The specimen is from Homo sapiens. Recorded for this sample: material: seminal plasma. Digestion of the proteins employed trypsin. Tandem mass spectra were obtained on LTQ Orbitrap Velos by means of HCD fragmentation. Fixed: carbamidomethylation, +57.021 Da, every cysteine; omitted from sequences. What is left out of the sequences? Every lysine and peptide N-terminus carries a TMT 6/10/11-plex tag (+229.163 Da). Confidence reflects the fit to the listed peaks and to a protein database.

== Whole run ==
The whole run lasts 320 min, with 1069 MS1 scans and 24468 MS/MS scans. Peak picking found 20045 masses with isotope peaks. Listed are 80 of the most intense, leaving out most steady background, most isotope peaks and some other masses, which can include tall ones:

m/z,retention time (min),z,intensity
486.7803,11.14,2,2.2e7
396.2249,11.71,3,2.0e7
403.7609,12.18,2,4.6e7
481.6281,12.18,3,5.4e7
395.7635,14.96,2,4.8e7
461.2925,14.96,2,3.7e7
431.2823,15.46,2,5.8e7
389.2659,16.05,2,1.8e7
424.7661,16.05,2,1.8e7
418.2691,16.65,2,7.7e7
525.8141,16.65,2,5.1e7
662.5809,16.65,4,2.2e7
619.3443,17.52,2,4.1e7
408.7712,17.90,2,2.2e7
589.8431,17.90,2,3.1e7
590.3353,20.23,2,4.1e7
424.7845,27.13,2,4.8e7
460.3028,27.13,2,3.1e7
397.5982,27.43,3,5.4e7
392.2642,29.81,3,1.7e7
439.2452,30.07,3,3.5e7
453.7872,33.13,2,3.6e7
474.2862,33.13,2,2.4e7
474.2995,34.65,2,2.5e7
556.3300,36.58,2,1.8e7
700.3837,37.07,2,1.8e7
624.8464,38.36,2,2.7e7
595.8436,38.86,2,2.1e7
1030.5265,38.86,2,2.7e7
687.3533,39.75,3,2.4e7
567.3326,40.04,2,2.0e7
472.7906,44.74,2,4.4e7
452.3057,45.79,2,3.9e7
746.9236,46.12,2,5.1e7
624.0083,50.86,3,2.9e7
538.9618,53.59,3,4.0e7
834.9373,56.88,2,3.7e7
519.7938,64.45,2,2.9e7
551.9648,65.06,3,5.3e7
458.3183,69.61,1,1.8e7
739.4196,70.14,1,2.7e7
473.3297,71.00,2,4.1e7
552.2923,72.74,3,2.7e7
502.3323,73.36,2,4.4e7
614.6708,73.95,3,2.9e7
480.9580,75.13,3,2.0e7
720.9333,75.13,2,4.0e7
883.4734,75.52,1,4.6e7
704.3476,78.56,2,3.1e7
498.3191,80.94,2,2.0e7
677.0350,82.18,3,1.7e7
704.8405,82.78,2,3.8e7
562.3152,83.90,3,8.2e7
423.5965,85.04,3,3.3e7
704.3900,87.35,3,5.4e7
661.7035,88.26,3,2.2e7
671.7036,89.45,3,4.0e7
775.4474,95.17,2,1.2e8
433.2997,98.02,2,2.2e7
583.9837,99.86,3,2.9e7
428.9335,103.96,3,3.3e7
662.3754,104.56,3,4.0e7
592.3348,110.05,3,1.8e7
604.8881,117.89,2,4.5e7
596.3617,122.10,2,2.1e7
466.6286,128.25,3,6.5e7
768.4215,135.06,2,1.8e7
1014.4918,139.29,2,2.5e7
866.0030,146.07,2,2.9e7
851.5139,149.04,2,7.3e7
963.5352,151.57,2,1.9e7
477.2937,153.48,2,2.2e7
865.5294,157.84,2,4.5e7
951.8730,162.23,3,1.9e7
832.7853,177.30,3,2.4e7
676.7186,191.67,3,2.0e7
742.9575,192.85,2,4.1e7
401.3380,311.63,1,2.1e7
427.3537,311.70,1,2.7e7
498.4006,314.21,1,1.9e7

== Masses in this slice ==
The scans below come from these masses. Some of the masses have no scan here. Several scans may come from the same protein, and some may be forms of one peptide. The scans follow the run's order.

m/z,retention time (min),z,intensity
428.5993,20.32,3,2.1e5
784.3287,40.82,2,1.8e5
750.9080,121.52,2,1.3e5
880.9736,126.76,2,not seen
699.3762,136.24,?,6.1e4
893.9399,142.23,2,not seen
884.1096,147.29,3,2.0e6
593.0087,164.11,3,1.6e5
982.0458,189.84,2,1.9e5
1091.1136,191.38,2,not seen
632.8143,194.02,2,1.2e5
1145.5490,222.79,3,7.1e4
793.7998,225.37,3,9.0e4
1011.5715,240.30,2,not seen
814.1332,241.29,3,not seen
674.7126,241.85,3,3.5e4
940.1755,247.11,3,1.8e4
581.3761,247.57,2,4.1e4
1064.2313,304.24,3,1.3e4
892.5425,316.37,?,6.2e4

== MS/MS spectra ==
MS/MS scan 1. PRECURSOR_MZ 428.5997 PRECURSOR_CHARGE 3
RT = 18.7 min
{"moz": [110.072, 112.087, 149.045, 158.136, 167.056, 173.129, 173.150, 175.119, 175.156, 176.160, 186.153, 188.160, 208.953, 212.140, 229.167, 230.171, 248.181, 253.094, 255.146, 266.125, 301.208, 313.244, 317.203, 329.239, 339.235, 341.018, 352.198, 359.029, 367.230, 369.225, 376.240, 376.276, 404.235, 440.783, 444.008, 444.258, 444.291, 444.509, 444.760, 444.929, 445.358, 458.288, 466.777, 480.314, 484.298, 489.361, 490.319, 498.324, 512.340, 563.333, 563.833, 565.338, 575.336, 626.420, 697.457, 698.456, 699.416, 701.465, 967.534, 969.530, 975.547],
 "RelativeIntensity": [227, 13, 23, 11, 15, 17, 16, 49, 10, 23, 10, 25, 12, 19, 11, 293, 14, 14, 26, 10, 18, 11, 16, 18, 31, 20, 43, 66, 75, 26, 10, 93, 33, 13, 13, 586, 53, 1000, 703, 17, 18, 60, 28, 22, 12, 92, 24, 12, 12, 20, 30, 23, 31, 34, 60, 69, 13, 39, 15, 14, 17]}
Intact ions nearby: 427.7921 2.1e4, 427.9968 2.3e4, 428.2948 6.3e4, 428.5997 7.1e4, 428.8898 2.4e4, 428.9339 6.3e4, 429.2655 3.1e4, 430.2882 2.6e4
Marked peaks:
112.087 → immonium R-NH3
175.119 → y1
230.171 → cleaved tag
255.146 → y2-NH3
317.203 → b1
352.198 → y3-NH3
369.225 → y3
376.240 → a2
404.235 → b2
440.783 → y6^2
458.288 → b5^2
484.298 → y7^2
Proposed peptide: SSPGKPPR (0.55)
Protein: Cystatin-C (CST3, P01034), if the peptide is right

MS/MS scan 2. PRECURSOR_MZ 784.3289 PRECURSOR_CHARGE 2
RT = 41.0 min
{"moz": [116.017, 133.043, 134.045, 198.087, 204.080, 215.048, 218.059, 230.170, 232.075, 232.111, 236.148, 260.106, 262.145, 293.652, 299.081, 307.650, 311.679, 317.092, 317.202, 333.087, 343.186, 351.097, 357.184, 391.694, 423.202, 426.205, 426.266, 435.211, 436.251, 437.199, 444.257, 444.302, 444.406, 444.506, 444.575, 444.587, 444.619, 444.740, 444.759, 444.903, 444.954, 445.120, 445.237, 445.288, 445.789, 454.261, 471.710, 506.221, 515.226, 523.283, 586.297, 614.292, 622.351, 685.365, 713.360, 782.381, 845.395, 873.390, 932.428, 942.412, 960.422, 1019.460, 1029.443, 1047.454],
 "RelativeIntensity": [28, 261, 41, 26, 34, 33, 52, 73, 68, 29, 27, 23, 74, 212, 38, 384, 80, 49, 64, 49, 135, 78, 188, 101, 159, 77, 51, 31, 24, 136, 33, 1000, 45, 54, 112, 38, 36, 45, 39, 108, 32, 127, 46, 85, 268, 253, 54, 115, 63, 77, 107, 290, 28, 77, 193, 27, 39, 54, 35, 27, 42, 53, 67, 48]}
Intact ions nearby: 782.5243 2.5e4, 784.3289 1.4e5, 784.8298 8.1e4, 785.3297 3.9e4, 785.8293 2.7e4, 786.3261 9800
Marked peaks:
133.043 → immonium C(cam)
134.045 → y1
230.170 → cleaved tag
317.202 → b1
333.087 → y3-H2O
351.097 → y3
426.266 → a2
436.251 → b2-H2O
454.261 → b2
471.710 → b6-H2O^2
515.226 → b7-H2O^2
586.297 → a3
614.292 → b3
685.365 → a4
713.360 → b4
845.395 → a5
873.390 → b5
932.428 → a6
942.412 → b6-H2O
960.422 → b6
1019.460 → a7
1029.443 → b7-H2O
1047.454 → b7
Proposed peptide: SHCVCSSVACGD (0.99)
Protein: Mucin-6 (MUC6, Q6W4X9)

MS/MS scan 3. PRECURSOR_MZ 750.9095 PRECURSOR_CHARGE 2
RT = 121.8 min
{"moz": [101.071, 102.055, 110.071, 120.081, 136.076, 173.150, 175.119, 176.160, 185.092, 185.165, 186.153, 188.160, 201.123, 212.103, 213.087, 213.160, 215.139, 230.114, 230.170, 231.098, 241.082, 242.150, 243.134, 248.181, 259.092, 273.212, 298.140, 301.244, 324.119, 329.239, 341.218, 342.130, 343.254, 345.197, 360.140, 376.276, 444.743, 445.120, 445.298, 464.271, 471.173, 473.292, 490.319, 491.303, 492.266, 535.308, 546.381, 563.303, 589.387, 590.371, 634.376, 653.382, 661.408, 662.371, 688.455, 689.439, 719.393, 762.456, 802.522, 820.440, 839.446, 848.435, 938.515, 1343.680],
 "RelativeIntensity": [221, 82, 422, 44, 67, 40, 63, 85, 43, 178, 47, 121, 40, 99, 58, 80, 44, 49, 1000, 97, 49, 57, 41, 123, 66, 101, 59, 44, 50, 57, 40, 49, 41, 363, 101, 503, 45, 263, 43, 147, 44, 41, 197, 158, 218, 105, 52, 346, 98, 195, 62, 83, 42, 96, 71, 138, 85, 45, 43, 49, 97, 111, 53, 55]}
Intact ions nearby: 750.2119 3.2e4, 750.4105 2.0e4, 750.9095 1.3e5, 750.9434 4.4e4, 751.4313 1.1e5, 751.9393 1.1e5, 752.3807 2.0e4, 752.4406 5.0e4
Marked peaks:
102.055 → immonium E
120.081 → immonium F
136.076 → immonium Y
230.170 → cleaved tag
345.197 → b1
376.276 → y1
464.271 → a2
473.292 → y2-NH3
490.319 → y2
492.266 → b2
535.308 → a3
563.303 → b3
634.376 → a4
653.382 → y3
662.371 → b4
719.393 → b5
820.440 → a6
839.446 → y5
848.435 → b6
938.515 → y6
Proposed peptide: DFAVGEYNK (0.99)
Protein: Cystatin-C (CST3, P01034)

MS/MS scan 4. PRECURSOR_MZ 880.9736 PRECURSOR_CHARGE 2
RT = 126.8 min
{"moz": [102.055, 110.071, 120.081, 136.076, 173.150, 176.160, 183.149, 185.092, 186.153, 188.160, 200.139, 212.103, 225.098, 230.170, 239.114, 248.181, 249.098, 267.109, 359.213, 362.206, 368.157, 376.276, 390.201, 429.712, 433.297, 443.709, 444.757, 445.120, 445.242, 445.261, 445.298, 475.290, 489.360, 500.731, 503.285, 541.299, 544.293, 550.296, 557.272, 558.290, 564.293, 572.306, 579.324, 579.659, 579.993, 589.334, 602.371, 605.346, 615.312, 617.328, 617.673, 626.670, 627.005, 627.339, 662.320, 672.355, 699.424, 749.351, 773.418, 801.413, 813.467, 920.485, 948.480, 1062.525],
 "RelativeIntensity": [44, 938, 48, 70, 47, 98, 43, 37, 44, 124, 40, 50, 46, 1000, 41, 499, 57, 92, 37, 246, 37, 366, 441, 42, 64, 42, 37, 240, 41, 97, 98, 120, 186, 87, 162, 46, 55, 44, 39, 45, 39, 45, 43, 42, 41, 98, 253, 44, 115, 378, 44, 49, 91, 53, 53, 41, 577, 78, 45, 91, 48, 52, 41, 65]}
Marked peaks:
102.055 → immonium E
120.081 → immonium F
230.170 → cleaved tag
362.206 → a1
376.276 → y1
390.201 → b1
475.290 → a2
503.285 → b2
589.334 → a3
602.371 → y3
617.328 → b3
699.424 → y4
773.418 → a5
801.413 → b5
813.467 → y5
920.485 → a6
948.480 → b6
1062.525 → b7
Proposed peptide: CLNPSFNPPEK (0.99)
Protein: Follistatin-related protein 1 (FSTL1, Q12841)

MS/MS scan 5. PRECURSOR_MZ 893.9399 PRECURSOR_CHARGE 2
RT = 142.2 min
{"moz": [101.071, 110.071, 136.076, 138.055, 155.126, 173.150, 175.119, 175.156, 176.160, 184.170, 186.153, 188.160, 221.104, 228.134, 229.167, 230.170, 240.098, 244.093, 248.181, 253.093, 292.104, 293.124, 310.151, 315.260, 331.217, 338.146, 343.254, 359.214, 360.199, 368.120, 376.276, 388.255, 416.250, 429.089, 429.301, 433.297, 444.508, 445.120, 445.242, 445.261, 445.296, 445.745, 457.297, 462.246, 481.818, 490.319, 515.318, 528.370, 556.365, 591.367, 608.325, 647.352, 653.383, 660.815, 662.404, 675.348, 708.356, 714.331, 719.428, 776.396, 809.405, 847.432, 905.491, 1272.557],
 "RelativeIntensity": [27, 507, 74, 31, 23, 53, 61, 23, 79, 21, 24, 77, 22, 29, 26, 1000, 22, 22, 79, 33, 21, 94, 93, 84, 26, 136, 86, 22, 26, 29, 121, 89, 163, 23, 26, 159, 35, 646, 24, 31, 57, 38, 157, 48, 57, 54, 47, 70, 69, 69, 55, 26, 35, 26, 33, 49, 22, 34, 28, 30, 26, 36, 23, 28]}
Marked peaks:
230.170 → cleaved tag
376.276 → y1
388.255 → a1
416.250 → b1
433.297 → y2
515.318 → b2
647.352 → a3
675.348 → b3
708.356 → y4
776.396 → b4
809.405 → y5
847.432 → b5
1272.557 → y9
Proposed peptide: WVCTAMTCDGK (0.99)
Protein: Follistatin-related protein 1 (FSTL1, Q12841)

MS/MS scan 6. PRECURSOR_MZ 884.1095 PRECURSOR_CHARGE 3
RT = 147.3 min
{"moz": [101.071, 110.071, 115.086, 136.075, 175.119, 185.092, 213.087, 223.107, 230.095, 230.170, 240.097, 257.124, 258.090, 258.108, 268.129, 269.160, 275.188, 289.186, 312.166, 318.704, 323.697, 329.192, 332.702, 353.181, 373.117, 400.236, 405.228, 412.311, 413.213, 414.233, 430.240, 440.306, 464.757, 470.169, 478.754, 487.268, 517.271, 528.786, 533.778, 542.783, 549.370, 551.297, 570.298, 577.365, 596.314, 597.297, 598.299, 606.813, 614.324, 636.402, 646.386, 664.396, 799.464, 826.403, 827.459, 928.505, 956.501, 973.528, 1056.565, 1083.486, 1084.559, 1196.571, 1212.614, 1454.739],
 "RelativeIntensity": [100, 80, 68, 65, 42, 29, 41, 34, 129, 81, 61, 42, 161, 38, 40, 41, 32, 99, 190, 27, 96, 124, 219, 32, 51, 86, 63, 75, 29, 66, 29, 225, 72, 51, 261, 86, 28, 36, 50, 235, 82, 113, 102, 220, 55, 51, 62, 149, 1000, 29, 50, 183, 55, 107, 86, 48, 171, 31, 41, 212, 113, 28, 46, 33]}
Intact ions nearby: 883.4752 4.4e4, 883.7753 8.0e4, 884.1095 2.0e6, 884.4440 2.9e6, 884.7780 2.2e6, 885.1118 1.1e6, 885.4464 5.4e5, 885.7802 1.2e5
Marked peaks:
101.071 → immonium Q
110.071 → immonium H
136.075 → immonium Y
175.119 → y1
185.092 → internal-PS
213.087 → internal-PD
230.095 → internal-PC-CO
230.170 → cleaved tag
240.097 → internal-EQ-H2O
257.124 → internal-QQ
258.090 → internal-PC
258.108 → internal-EQ
289.186 → b3^2
312.166 → y3-NH3
323.697 → b4-H2O^2
329.192 → y3
332.702 → b4^2
373.117 → internal-CPD
405.228 → b5-H2O^2
412.311 → a2
413.213 → y4-NH3
414.233 → b5^2
430.240 → y4
440.306 → b2
470.169 → internal-PCPD
478.754 → b6^2
517.271 → y5
533.778 → b7-H2O^2
542.783 → b7^2
549.370 → a3
577.365 → b3
596.314 → y6-H2O
597.297 → y6-NH3
598.299 → b8-NH3^2
606.813 → b8^2
614.324 → y6
636.402 → a4
646.386 → b4-H2O
664.396 → b4
799.464 → a5
826.403 → y8
827.459 → b5
928.505 → a6
956.501 → b6
1056.565 → a7
1083.486 → y10
1084.559 → b7
1196.571 → y11
1212.614 → b8
1454.739 → b10
Proposed peptide: PLHSYEQQLELPCPDPSTPGR (0.99)
Protein: Mucin-6 (MUC6, Q6W4X9)

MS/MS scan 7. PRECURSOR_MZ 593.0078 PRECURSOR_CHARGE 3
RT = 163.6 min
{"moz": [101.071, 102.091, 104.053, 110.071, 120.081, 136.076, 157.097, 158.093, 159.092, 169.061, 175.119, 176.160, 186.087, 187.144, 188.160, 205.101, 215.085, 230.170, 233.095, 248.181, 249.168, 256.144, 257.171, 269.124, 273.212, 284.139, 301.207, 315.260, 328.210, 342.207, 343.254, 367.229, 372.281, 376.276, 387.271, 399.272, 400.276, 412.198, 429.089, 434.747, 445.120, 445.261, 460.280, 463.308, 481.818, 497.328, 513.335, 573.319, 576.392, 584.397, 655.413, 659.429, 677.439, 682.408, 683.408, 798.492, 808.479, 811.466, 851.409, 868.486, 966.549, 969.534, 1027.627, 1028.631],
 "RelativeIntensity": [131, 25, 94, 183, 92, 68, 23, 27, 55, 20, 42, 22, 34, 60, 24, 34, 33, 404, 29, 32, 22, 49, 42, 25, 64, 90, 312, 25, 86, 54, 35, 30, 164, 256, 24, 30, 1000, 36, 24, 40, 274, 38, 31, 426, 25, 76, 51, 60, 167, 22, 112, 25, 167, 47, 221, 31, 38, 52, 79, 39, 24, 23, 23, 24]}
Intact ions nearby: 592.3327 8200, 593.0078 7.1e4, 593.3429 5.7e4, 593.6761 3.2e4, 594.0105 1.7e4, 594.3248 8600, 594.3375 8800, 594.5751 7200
Marked peaks:
101.071 → immonium Q
104.053 → immonium M
158.093 → internal-QG-CO
159.092 → immonium W
186.087 → internal-QG
205.101 → internal-TM-CO
215.085 → internal-TM-H2O
230.170 → cleaved tag
233.095 → internal-TM
256.144 → internal-PW-CO
273.212 → a1
284.139 → internal-PW
301.207 → b1
372.281 → a2
376.276 → y1
400.276 → b2
412.198 → internal-PWQ
463.308 → y2
497.328 → b3
576.392 → y3
655.413 → a4
659.429 → y4-H2O
677.439 → y4
683.408 → b4
808.479 → y5
811.466 → b5
868.486 → b6
966.549 → y7
969.534 → b7
Proposed peptide: AVPWQGTMTLSK (0.99)
Protein: Cystatin-C (CST3, P01034)

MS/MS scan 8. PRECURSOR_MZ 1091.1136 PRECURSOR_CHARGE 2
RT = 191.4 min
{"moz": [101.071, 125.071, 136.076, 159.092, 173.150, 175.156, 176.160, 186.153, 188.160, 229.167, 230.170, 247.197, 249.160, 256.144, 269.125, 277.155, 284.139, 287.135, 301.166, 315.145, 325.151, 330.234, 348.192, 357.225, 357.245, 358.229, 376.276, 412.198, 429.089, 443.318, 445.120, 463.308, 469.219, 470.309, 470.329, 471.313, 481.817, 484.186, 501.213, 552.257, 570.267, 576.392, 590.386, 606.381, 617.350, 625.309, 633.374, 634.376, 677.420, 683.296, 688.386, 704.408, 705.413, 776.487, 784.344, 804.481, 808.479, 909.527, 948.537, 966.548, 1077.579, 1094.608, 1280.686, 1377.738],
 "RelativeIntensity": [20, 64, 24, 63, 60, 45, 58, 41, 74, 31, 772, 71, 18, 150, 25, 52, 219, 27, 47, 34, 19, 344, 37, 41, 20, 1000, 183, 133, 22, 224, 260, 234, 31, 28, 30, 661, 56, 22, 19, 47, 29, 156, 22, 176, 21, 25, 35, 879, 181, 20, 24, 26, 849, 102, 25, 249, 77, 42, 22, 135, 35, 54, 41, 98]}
Compared with scan 7, the neutral mass is about 404.21 Da heavier. Recurring here: scan 7's y1, y2, y3, y5 and y7. Moved by the same mass: that scan's b1 to 705.413 (b4 here), b2 to 804.481 (b5 here).
Marked peaks:
101.071 → immonium Q
136.076 → immonium Y
159.092 → immonium W
230.170 → cleaved tag
249.160 → internal-IY-CO
256.144 → internal-PW-CO
269.125 → internal-QGT-H2O
277.155 → internal-IY
284.139 → internal-PW
287.135 → internal-QGT
315.145 → internal-WQ
330.234 → a1
348.192 → internal-IYA
358.229 → b1
376.276 → y1
412.198 → internal-PWQ
443.318 → a2
463.308 → y2
469.219 → internal-PWQG
471.313 → b2
570.267 → internal-PWQGT
576.392 → y3
606.381 → a3
617.350 → b3-NH3
634.376 → b3
677.420 → a4
688.386 → b4-NH3
705.413 → b4
776.487 → a5
804.481 → b5
808.479 → y5
909.527 → y6
948.537 → y7-H2O
966.548 → y7
1077.579 → y8-NH3
1094.608 → y8
1280.686 → y9
1377.738 → y10
Proposed peptide: QIYAVPWQGTMTLSK (0.99)
Protein: Cystatin-C (CST3, P01034)

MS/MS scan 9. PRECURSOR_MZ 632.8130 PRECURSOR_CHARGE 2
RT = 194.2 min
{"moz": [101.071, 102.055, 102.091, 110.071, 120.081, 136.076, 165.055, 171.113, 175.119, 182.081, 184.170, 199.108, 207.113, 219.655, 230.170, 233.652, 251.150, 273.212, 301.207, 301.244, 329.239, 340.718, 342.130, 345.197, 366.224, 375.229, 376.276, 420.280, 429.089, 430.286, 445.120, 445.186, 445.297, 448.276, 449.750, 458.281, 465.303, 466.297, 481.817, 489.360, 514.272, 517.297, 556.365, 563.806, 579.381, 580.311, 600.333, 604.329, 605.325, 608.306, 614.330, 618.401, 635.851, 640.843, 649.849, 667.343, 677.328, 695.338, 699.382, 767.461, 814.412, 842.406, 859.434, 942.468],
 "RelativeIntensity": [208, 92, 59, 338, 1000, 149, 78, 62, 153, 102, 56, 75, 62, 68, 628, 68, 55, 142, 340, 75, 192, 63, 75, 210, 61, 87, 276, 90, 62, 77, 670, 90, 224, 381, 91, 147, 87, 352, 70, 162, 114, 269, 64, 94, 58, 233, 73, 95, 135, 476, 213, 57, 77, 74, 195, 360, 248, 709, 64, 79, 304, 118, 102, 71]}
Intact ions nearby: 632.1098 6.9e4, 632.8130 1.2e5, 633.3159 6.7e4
Marked peaks:
101.071 → immonium Q
120.081 → immonium F
136.076 → immonium Y
182.081 → y1
230.170 → cleaved tag
273.212 → a1
301.207 → b1
420.280 → a2
448.276 → b2
580.311 → a3
608.306 → b3
667.343 → a4
677.328 → b4-H2O
695.338 → b4
814.412 → a5
842.406 → b5
Proposed peptide: AFCSFQIY (0.98)
Protein: Cystatin-C (CST3, P01034)

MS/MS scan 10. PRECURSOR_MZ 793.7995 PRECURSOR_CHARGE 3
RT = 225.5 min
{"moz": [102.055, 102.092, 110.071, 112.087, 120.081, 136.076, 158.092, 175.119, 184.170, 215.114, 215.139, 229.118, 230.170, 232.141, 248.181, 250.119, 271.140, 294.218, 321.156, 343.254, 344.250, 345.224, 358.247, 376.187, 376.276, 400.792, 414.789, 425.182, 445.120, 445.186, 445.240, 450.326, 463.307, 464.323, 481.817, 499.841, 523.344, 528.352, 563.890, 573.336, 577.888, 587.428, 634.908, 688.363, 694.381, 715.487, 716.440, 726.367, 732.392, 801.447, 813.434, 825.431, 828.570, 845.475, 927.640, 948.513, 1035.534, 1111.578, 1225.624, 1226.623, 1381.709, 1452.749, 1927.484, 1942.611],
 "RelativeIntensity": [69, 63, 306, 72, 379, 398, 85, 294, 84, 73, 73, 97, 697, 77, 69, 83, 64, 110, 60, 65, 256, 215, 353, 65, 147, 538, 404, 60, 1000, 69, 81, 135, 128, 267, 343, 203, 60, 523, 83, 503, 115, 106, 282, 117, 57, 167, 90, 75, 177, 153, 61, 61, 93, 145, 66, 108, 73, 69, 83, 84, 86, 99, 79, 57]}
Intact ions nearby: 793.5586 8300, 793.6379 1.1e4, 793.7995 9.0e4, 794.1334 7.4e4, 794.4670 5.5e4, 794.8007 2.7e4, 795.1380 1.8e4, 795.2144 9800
Marked peaks:
102.055 → immonium E
112.087 → immonium R-NH3
120.081 → immonium F
136.076 → immonium Y
158.092 → y1-NH3
175.119 → y1
215.114 → y2-NH3
229.118 → internal-LD
230.170 → cleaved tag
232.141 → y2
271.140 → internal-GVN
294.218 → b1^2
345.224 → y3
358.247 → b2^2
376.187 → internal-FLD
414.789 → b3^2
425.182 → internal-NYF
464.323 → b4^2
499.841 → b5^2
528.352 → b6^2
573.336 → y5
577.888 → b7^2
587.428 → b1
634.908 → b8^2
688.363 → y6
715.487 → b2
716.440 → b9^2
801.447 → y7
828.570 → b3
927.640 → b4
948.513 → y8
1111.578 → y9
1225.624 → y10
1226.623 → y10 M+1
1381.709 → y12
1452.749 → y13
Proposed peptide: KQIVAGVNYFLDVELGR (0.99)
Protein: Cystatin-C (CST3, P01034)

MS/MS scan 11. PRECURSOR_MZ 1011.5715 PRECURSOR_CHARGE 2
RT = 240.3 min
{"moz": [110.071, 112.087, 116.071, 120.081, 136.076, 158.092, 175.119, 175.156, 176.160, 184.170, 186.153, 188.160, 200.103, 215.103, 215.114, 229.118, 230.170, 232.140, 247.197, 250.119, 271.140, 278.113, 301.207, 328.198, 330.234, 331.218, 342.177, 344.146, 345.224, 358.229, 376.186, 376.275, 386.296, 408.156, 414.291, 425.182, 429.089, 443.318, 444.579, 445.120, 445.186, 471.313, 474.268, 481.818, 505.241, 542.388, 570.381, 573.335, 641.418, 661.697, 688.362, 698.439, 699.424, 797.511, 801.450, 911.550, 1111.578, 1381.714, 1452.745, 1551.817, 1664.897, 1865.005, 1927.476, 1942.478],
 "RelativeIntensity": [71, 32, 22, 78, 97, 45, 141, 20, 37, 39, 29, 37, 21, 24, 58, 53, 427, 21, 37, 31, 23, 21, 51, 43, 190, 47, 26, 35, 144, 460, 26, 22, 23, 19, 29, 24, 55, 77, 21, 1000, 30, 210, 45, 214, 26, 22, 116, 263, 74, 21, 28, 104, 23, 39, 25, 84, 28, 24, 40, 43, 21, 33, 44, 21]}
Compared with scan 10, the neutral mass is about 357.25 Da lighter. Shared peaks include scan 10's y2, y3, y5, y6, y7, y9, y12 and y13. Shifted by that mass: scan 10's b2 to 358.229 (b1 here), b3 to 471.313 (b2 here), b4 to 570.381 (b3 here).
Marked peaks:
112.087 → immonium R-NH3
120.081 → immonium F
136.076 → immonium Y
158.092 → y1-NH3
175.119 → y1
215.103 → internal-DV
215.114 → y2-NH3
229.118 → internal-LD
230.170 → cleaved tag
232.140 → y2
250.119 → internal-NY-CO
271.140 → internal-GVN
278.113 → internal-NY
328.198 → y3-NH3
330.234 → a1
342.177 → internal-AGVN
344.146 → internal-DVE
345.224 → y3
358.229 → b1
376.186 → internal-FLD
425.182 → internal-NYF
443.318 → a2
471.313 → b2
474.268 → y4
542.388 → a3
570.381 → b3
573.335 → y5
641.418 → b4
688.362 → y6
698.439 → b5
797.511 → b6
801.450 → y7
911.550 → b7
1111.578 → y9
1381.714 → y12
1452.745 → y13
1551.817 → y14
1664.897 → y15
Proposed peptide: QIVAGVNYFLDVELGR (0.90)
Protein: Cystatin-C (CST3, P01034)

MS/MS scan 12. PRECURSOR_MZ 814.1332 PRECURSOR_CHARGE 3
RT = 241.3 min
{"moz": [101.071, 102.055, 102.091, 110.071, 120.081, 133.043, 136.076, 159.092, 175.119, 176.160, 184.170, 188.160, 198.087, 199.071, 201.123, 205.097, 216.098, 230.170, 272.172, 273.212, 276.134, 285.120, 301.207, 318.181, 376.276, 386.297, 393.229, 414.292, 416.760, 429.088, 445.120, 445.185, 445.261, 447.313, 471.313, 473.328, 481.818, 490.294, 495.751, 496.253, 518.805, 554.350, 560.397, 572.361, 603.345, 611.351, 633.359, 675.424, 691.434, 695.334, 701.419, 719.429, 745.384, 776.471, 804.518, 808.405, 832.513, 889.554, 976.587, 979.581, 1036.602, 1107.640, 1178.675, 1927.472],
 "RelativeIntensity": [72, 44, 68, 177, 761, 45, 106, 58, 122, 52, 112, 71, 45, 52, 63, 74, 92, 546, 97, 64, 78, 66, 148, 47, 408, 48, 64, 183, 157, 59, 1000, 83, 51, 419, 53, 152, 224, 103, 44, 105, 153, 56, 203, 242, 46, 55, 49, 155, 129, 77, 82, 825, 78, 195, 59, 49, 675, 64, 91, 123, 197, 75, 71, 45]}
Marked peaks:
101.071 → immonium Q
120.081 → immonium F
198.087 → internal-SQ-H2O
201.123 → internal-SL
205.097 → internal-FG
216.098 → internal-SQ
230.170 → cleaved tag
273.212 → a1
276.134 → internal-FGA
301.207 → b1
318.181 → internal-LFG
376.276 → y1
386.297 → a2
414.292 → b2
447.313 → y2
471.313 → b3
554.350 → b4-H2O
560.397 → y3
572.361 → b4
675.424 → y4
691.434 → a5
701.419 → b5-H2O
719.429 → b5
776.471 → y5
804.518 → a6
832.513 → b6
889.554 → y6
976.587 → y7
979.581 → b7
1036.602 → b8
1107.640 → b9
1178.675 → b10
Proposed peptide: AIGTFLFGAAASQSLTDIAK (0.99)
Protein: Phospholipid phosphatase 1 (PLPP1, O14494)

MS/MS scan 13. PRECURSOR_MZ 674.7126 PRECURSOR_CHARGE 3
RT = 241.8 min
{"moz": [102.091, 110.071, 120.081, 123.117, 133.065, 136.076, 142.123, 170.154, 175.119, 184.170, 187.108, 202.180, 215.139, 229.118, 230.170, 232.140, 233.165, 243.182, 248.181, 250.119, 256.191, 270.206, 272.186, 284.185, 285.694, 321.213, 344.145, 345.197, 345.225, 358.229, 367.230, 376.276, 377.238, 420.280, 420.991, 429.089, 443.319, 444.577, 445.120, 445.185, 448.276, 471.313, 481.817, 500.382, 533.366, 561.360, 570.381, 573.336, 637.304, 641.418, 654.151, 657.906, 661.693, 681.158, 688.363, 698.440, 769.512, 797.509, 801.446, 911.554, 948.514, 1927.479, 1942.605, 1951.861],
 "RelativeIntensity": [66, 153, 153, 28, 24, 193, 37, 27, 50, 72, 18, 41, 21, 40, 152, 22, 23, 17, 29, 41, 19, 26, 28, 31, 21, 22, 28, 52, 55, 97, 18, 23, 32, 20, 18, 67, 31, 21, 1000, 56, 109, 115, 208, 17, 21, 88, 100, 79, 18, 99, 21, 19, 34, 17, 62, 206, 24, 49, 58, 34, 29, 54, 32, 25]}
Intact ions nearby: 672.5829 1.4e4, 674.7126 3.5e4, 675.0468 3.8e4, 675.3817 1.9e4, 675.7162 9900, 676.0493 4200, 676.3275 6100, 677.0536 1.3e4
The same neutral mass as scan 11, at another charge, but 2 min later. Recurring here: that scan's b6, b7, y1, y2, y3, y5, y6 and y7.
Marked peaks:
120.081 → immonium F
136.076 → immonium Y
175.119 → y1
230.170 → cleaved tag
232.140 → y2
344.145 → internal-DVE
345.225 → y3
358.229 → b1
443.319 → a2
471.313 → b2
570.381 → b3
573.336 → y5
641.418 → b4
688.363 → y6
698.440 → b5
769.512 → a6
797.509 → b6
801.446 → y7
911.554 → b7
948.514 → y8
Proposed peptide: QIVAGVNYFLDVELGR (0.99)
Protein: Cystatin-C (CST3, P01034)

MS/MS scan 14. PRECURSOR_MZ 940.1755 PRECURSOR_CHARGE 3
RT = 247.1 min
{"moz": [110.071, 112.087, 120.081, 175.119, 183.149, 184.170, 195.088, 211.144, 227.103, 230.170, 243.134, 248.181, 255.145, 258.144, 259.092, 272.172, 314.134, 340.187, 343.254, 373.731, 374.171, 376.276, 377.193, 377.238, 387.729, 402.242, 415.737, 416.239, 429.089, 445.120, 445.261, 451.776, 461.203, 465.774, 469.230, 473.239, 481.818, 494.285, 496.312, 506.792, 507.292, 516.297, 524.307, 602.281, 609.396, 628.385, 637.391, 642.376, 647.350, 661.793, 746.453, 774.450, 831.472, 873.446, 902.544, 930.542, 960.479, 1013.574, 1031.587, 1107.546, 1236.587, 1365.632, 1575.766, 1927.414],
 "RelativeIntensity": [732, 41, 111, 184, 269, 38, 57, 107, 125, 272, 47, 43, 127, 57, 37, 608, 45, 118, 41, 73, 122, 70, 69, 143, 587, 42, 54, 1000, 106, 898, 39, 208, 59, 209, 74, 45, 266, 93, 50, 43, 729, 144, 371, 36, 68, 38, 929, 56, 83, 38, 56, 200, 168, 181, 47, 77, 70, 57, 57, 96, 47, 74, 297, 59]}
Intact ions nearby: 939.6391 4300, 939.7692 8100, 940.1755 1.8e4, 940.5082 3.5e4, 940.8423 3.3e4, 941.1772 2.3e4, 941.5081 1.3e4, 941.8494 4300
Marked peaks:
110.071 → immonium H
112.087 → immonium R-NH3
120.081 → immonium F
175.119 → y1
183.149 → internal-PI-CO
195.088 → internal-HG
211.144 → internal-PI
227.103 → internal-PE
230.170 → cleaved tag
243.134 → internal-IE
255.145 → y2-NH3
258.144 → internal-GVT
259.092 → internal-EE
272.172 → y2
314.134 → internal-SPE
340.187 → internal-PIE
374.171 → internal-PEF
377.238 → b1
387.729 → b4^2
416.239 → b5^2
461.203 → internal-EFSP
465.774 → b6^2
469.230 → internal-PIEE
473.239 → internal-PEFV
496.312 → a2
507.292 → b7-H2O^2
516.297 → b7^2
524.307 → b2
602.281 → internal-PEFVE
609.396 → a3
637.391 → b3
647.350 → y5
746.453 → a4
774.450 → b4
831.472 → b5
873.446 → y7
902.544 → a6
930.542 → b6
960.479 → y8
1013.574 → b7-H2O
1031.587 → b7
1107.546 → y9
1236.587 → y10
1365.632 → y11
1575.766 → y13
Proposed peptide: FFLHGVTLVPIEEFSPEFVEPR (0.99)
Protein: Laminin subunit alpha-5 (LAMA5, O15230)

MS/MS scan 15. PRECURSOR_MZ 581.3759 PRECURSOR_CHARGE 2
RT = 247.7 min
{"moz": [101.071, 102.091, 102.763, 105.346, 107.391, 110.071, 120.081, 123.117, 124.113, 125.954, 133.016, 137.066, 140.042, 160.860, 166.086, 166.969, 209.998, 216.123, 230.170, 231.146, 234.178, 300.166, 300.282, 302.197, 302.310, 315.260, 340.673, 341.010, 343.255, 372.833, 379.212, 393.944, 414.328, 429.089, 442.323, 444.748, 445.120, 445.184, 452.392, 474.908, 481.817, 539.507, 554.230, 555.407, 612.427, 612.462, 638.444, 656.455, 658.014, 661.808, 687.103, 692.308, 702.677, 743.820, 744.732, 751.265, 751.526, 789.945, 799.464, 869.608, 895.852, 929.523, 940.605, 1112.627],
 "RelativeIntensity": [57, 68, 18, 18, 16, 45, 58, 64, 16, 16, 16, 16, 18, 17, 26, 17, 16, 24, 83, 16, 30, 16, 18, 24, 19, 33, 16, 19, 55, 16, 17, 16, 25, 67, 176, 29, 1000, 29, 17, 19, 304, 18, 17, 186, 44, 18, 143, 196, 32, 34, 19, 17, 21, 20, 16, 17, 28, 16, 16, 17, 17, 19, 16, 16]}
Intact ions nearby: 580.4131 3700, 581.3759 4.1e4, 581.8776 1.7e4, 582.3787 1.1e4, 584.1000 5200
Marked peaks:
101.071 → immonium Q
120.081 → immonium F
166.086 → y1
230.170 → cleaved tag
315.260 → a1
343.255 → b1
414.328 → a2
442.323 → b2
555.407 → b3
638.444 → b4-H2O
656.455 → b4
751.526 → b5-H2O
Proposed peptide: LVLTLQVF (0.95)
Protein: Mucin-6 (MUC6, Q6W4X9)

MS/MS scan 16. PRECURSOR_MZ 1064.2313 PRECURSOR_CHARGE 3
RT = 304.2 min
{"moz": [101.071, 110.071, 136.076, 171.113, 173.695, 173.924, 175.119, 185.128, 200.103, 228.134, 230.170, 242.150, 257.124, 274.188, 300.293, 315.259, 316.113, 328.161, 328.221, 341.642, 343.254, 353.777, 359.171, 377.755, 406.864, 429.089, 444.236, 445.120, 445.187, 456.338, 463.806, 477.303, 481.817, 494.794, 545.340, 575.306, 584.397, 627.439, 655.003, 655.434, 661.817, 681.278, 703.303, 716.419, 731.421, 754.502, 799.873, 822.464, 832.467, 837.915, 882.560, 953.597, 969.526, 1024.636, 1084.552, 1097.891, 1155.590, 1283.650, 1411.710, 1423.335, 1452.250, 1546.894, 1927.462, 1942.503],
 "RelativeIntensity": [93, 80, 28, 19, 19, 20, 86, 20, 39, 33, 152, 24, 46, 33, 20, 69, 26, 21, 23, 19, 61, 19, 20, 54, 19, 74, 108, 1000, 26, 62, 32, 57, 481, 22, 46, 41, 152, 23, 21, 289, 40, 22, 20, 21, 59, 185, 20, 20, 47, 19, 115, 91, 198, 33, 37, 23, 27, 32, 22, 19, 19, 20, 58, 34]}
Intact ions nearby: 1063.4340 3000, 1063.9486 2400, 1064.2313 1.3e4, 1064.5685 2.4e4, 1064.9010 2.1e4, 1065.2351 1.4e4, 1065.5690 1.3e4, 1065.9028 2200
Marked peaks:
101.071 → immonium Q
110.071 → immonium H
175.119 → y1
200.103 → internal-AAG
230.170 → cleaved tag
257.124 → internal-AGQ
274.188 → y2
315.259 → a1
316.113 → internal-AED
328.161 → internal-QQA
343.254 → b1
359.171 → internal-TWA
456.338 → b2
545.340 → y5
584.397 → b3
627.439 → a4
655.434 → b4
731.421 → y6
754.502 → b5
832.467 → y7
882.560 → b6
953.597 → b7
969.526 → y8
1024.636 → b8
1084.552 → y9
1155.590 → y10
1283.650 → y11
1411.710 → y12
Proposed peptide: ILQAVQAAEDAAGQALQQADHTWATVVR (0.99)
Protein: Laminin subunit alpha-5 (LAMA5, O15230)

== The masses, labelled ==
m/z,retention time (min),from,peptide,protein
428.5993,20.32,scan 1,SSPGKPPR (uncertain),"CST3, if the peptide is right"
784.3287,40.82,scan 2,SHCVCSSVACGD,MUC6
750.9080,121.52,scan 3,DFAVGEYNK,CST3
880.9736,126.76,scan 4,CLNPSFNPPEK,FSTL1
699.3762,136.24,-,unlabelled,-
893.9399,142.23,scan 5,WVCTAMTCDGK,FSTL1
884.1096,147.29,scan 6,PLHSYEQQLELPCPDPSTPGR,MUC6
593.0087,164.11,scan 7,AVPWQGTMTLSK,CST3
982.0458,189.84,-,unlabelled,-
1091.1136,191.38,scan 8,QIYAVPWQGTMTLSK,CST3
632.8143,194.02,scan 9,AFCSFQIY,CST3
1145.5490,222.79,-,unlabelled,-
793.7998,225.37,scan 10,KQIVAGVNYFLDVELGR,CST3
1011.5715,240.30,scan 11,QIVAGVNYFLDVELGR,CST3
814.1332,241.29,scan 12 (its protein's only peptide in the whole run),AIGTFLFGAAASQSLTDIAK,PLPP1 (rests on one peptide)
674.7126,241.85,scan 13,QIVAGVNYFLDVELGR,CST3
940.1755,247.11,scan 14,FFLHGVTLVPIEEFSPEFVEPR,LAMA5
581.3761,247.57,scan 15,LVLTLQVF,MUC6
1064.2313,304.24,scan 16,ILQAVQAAEDAAGQALQQADHTWATVVR,LAMA5
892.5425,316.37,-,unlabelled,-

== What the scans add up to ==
- Scans 2, 6 and 15: 3 peptides of Mucin-6 (MUC6, Q6W4X9). These scans cover residues 2398-2418 and 2420-2439 of its 2439 residues.
- Scans 3, 7, 8, 9, 10, 11 and 13: 6 peptides of Cystatin-C (CST3, P01034). These scans cover residues 54-62, 80-96 and 121-140 of its 146 residues. Scan 1 may belong here too.
- Scans 4 and 5: 2 peptides of Follistatin-related protein 1 (FSTL1, Q12841). These scans cover residues 221-231 and 260-270 of its 308 residues.
- Scans 14 and 16: 2 peptides of Laminin subunit alpha-5 (LAMA5, O15230). These scans cover residues 1182-1203 and 2528-2555 of its 3695 residues.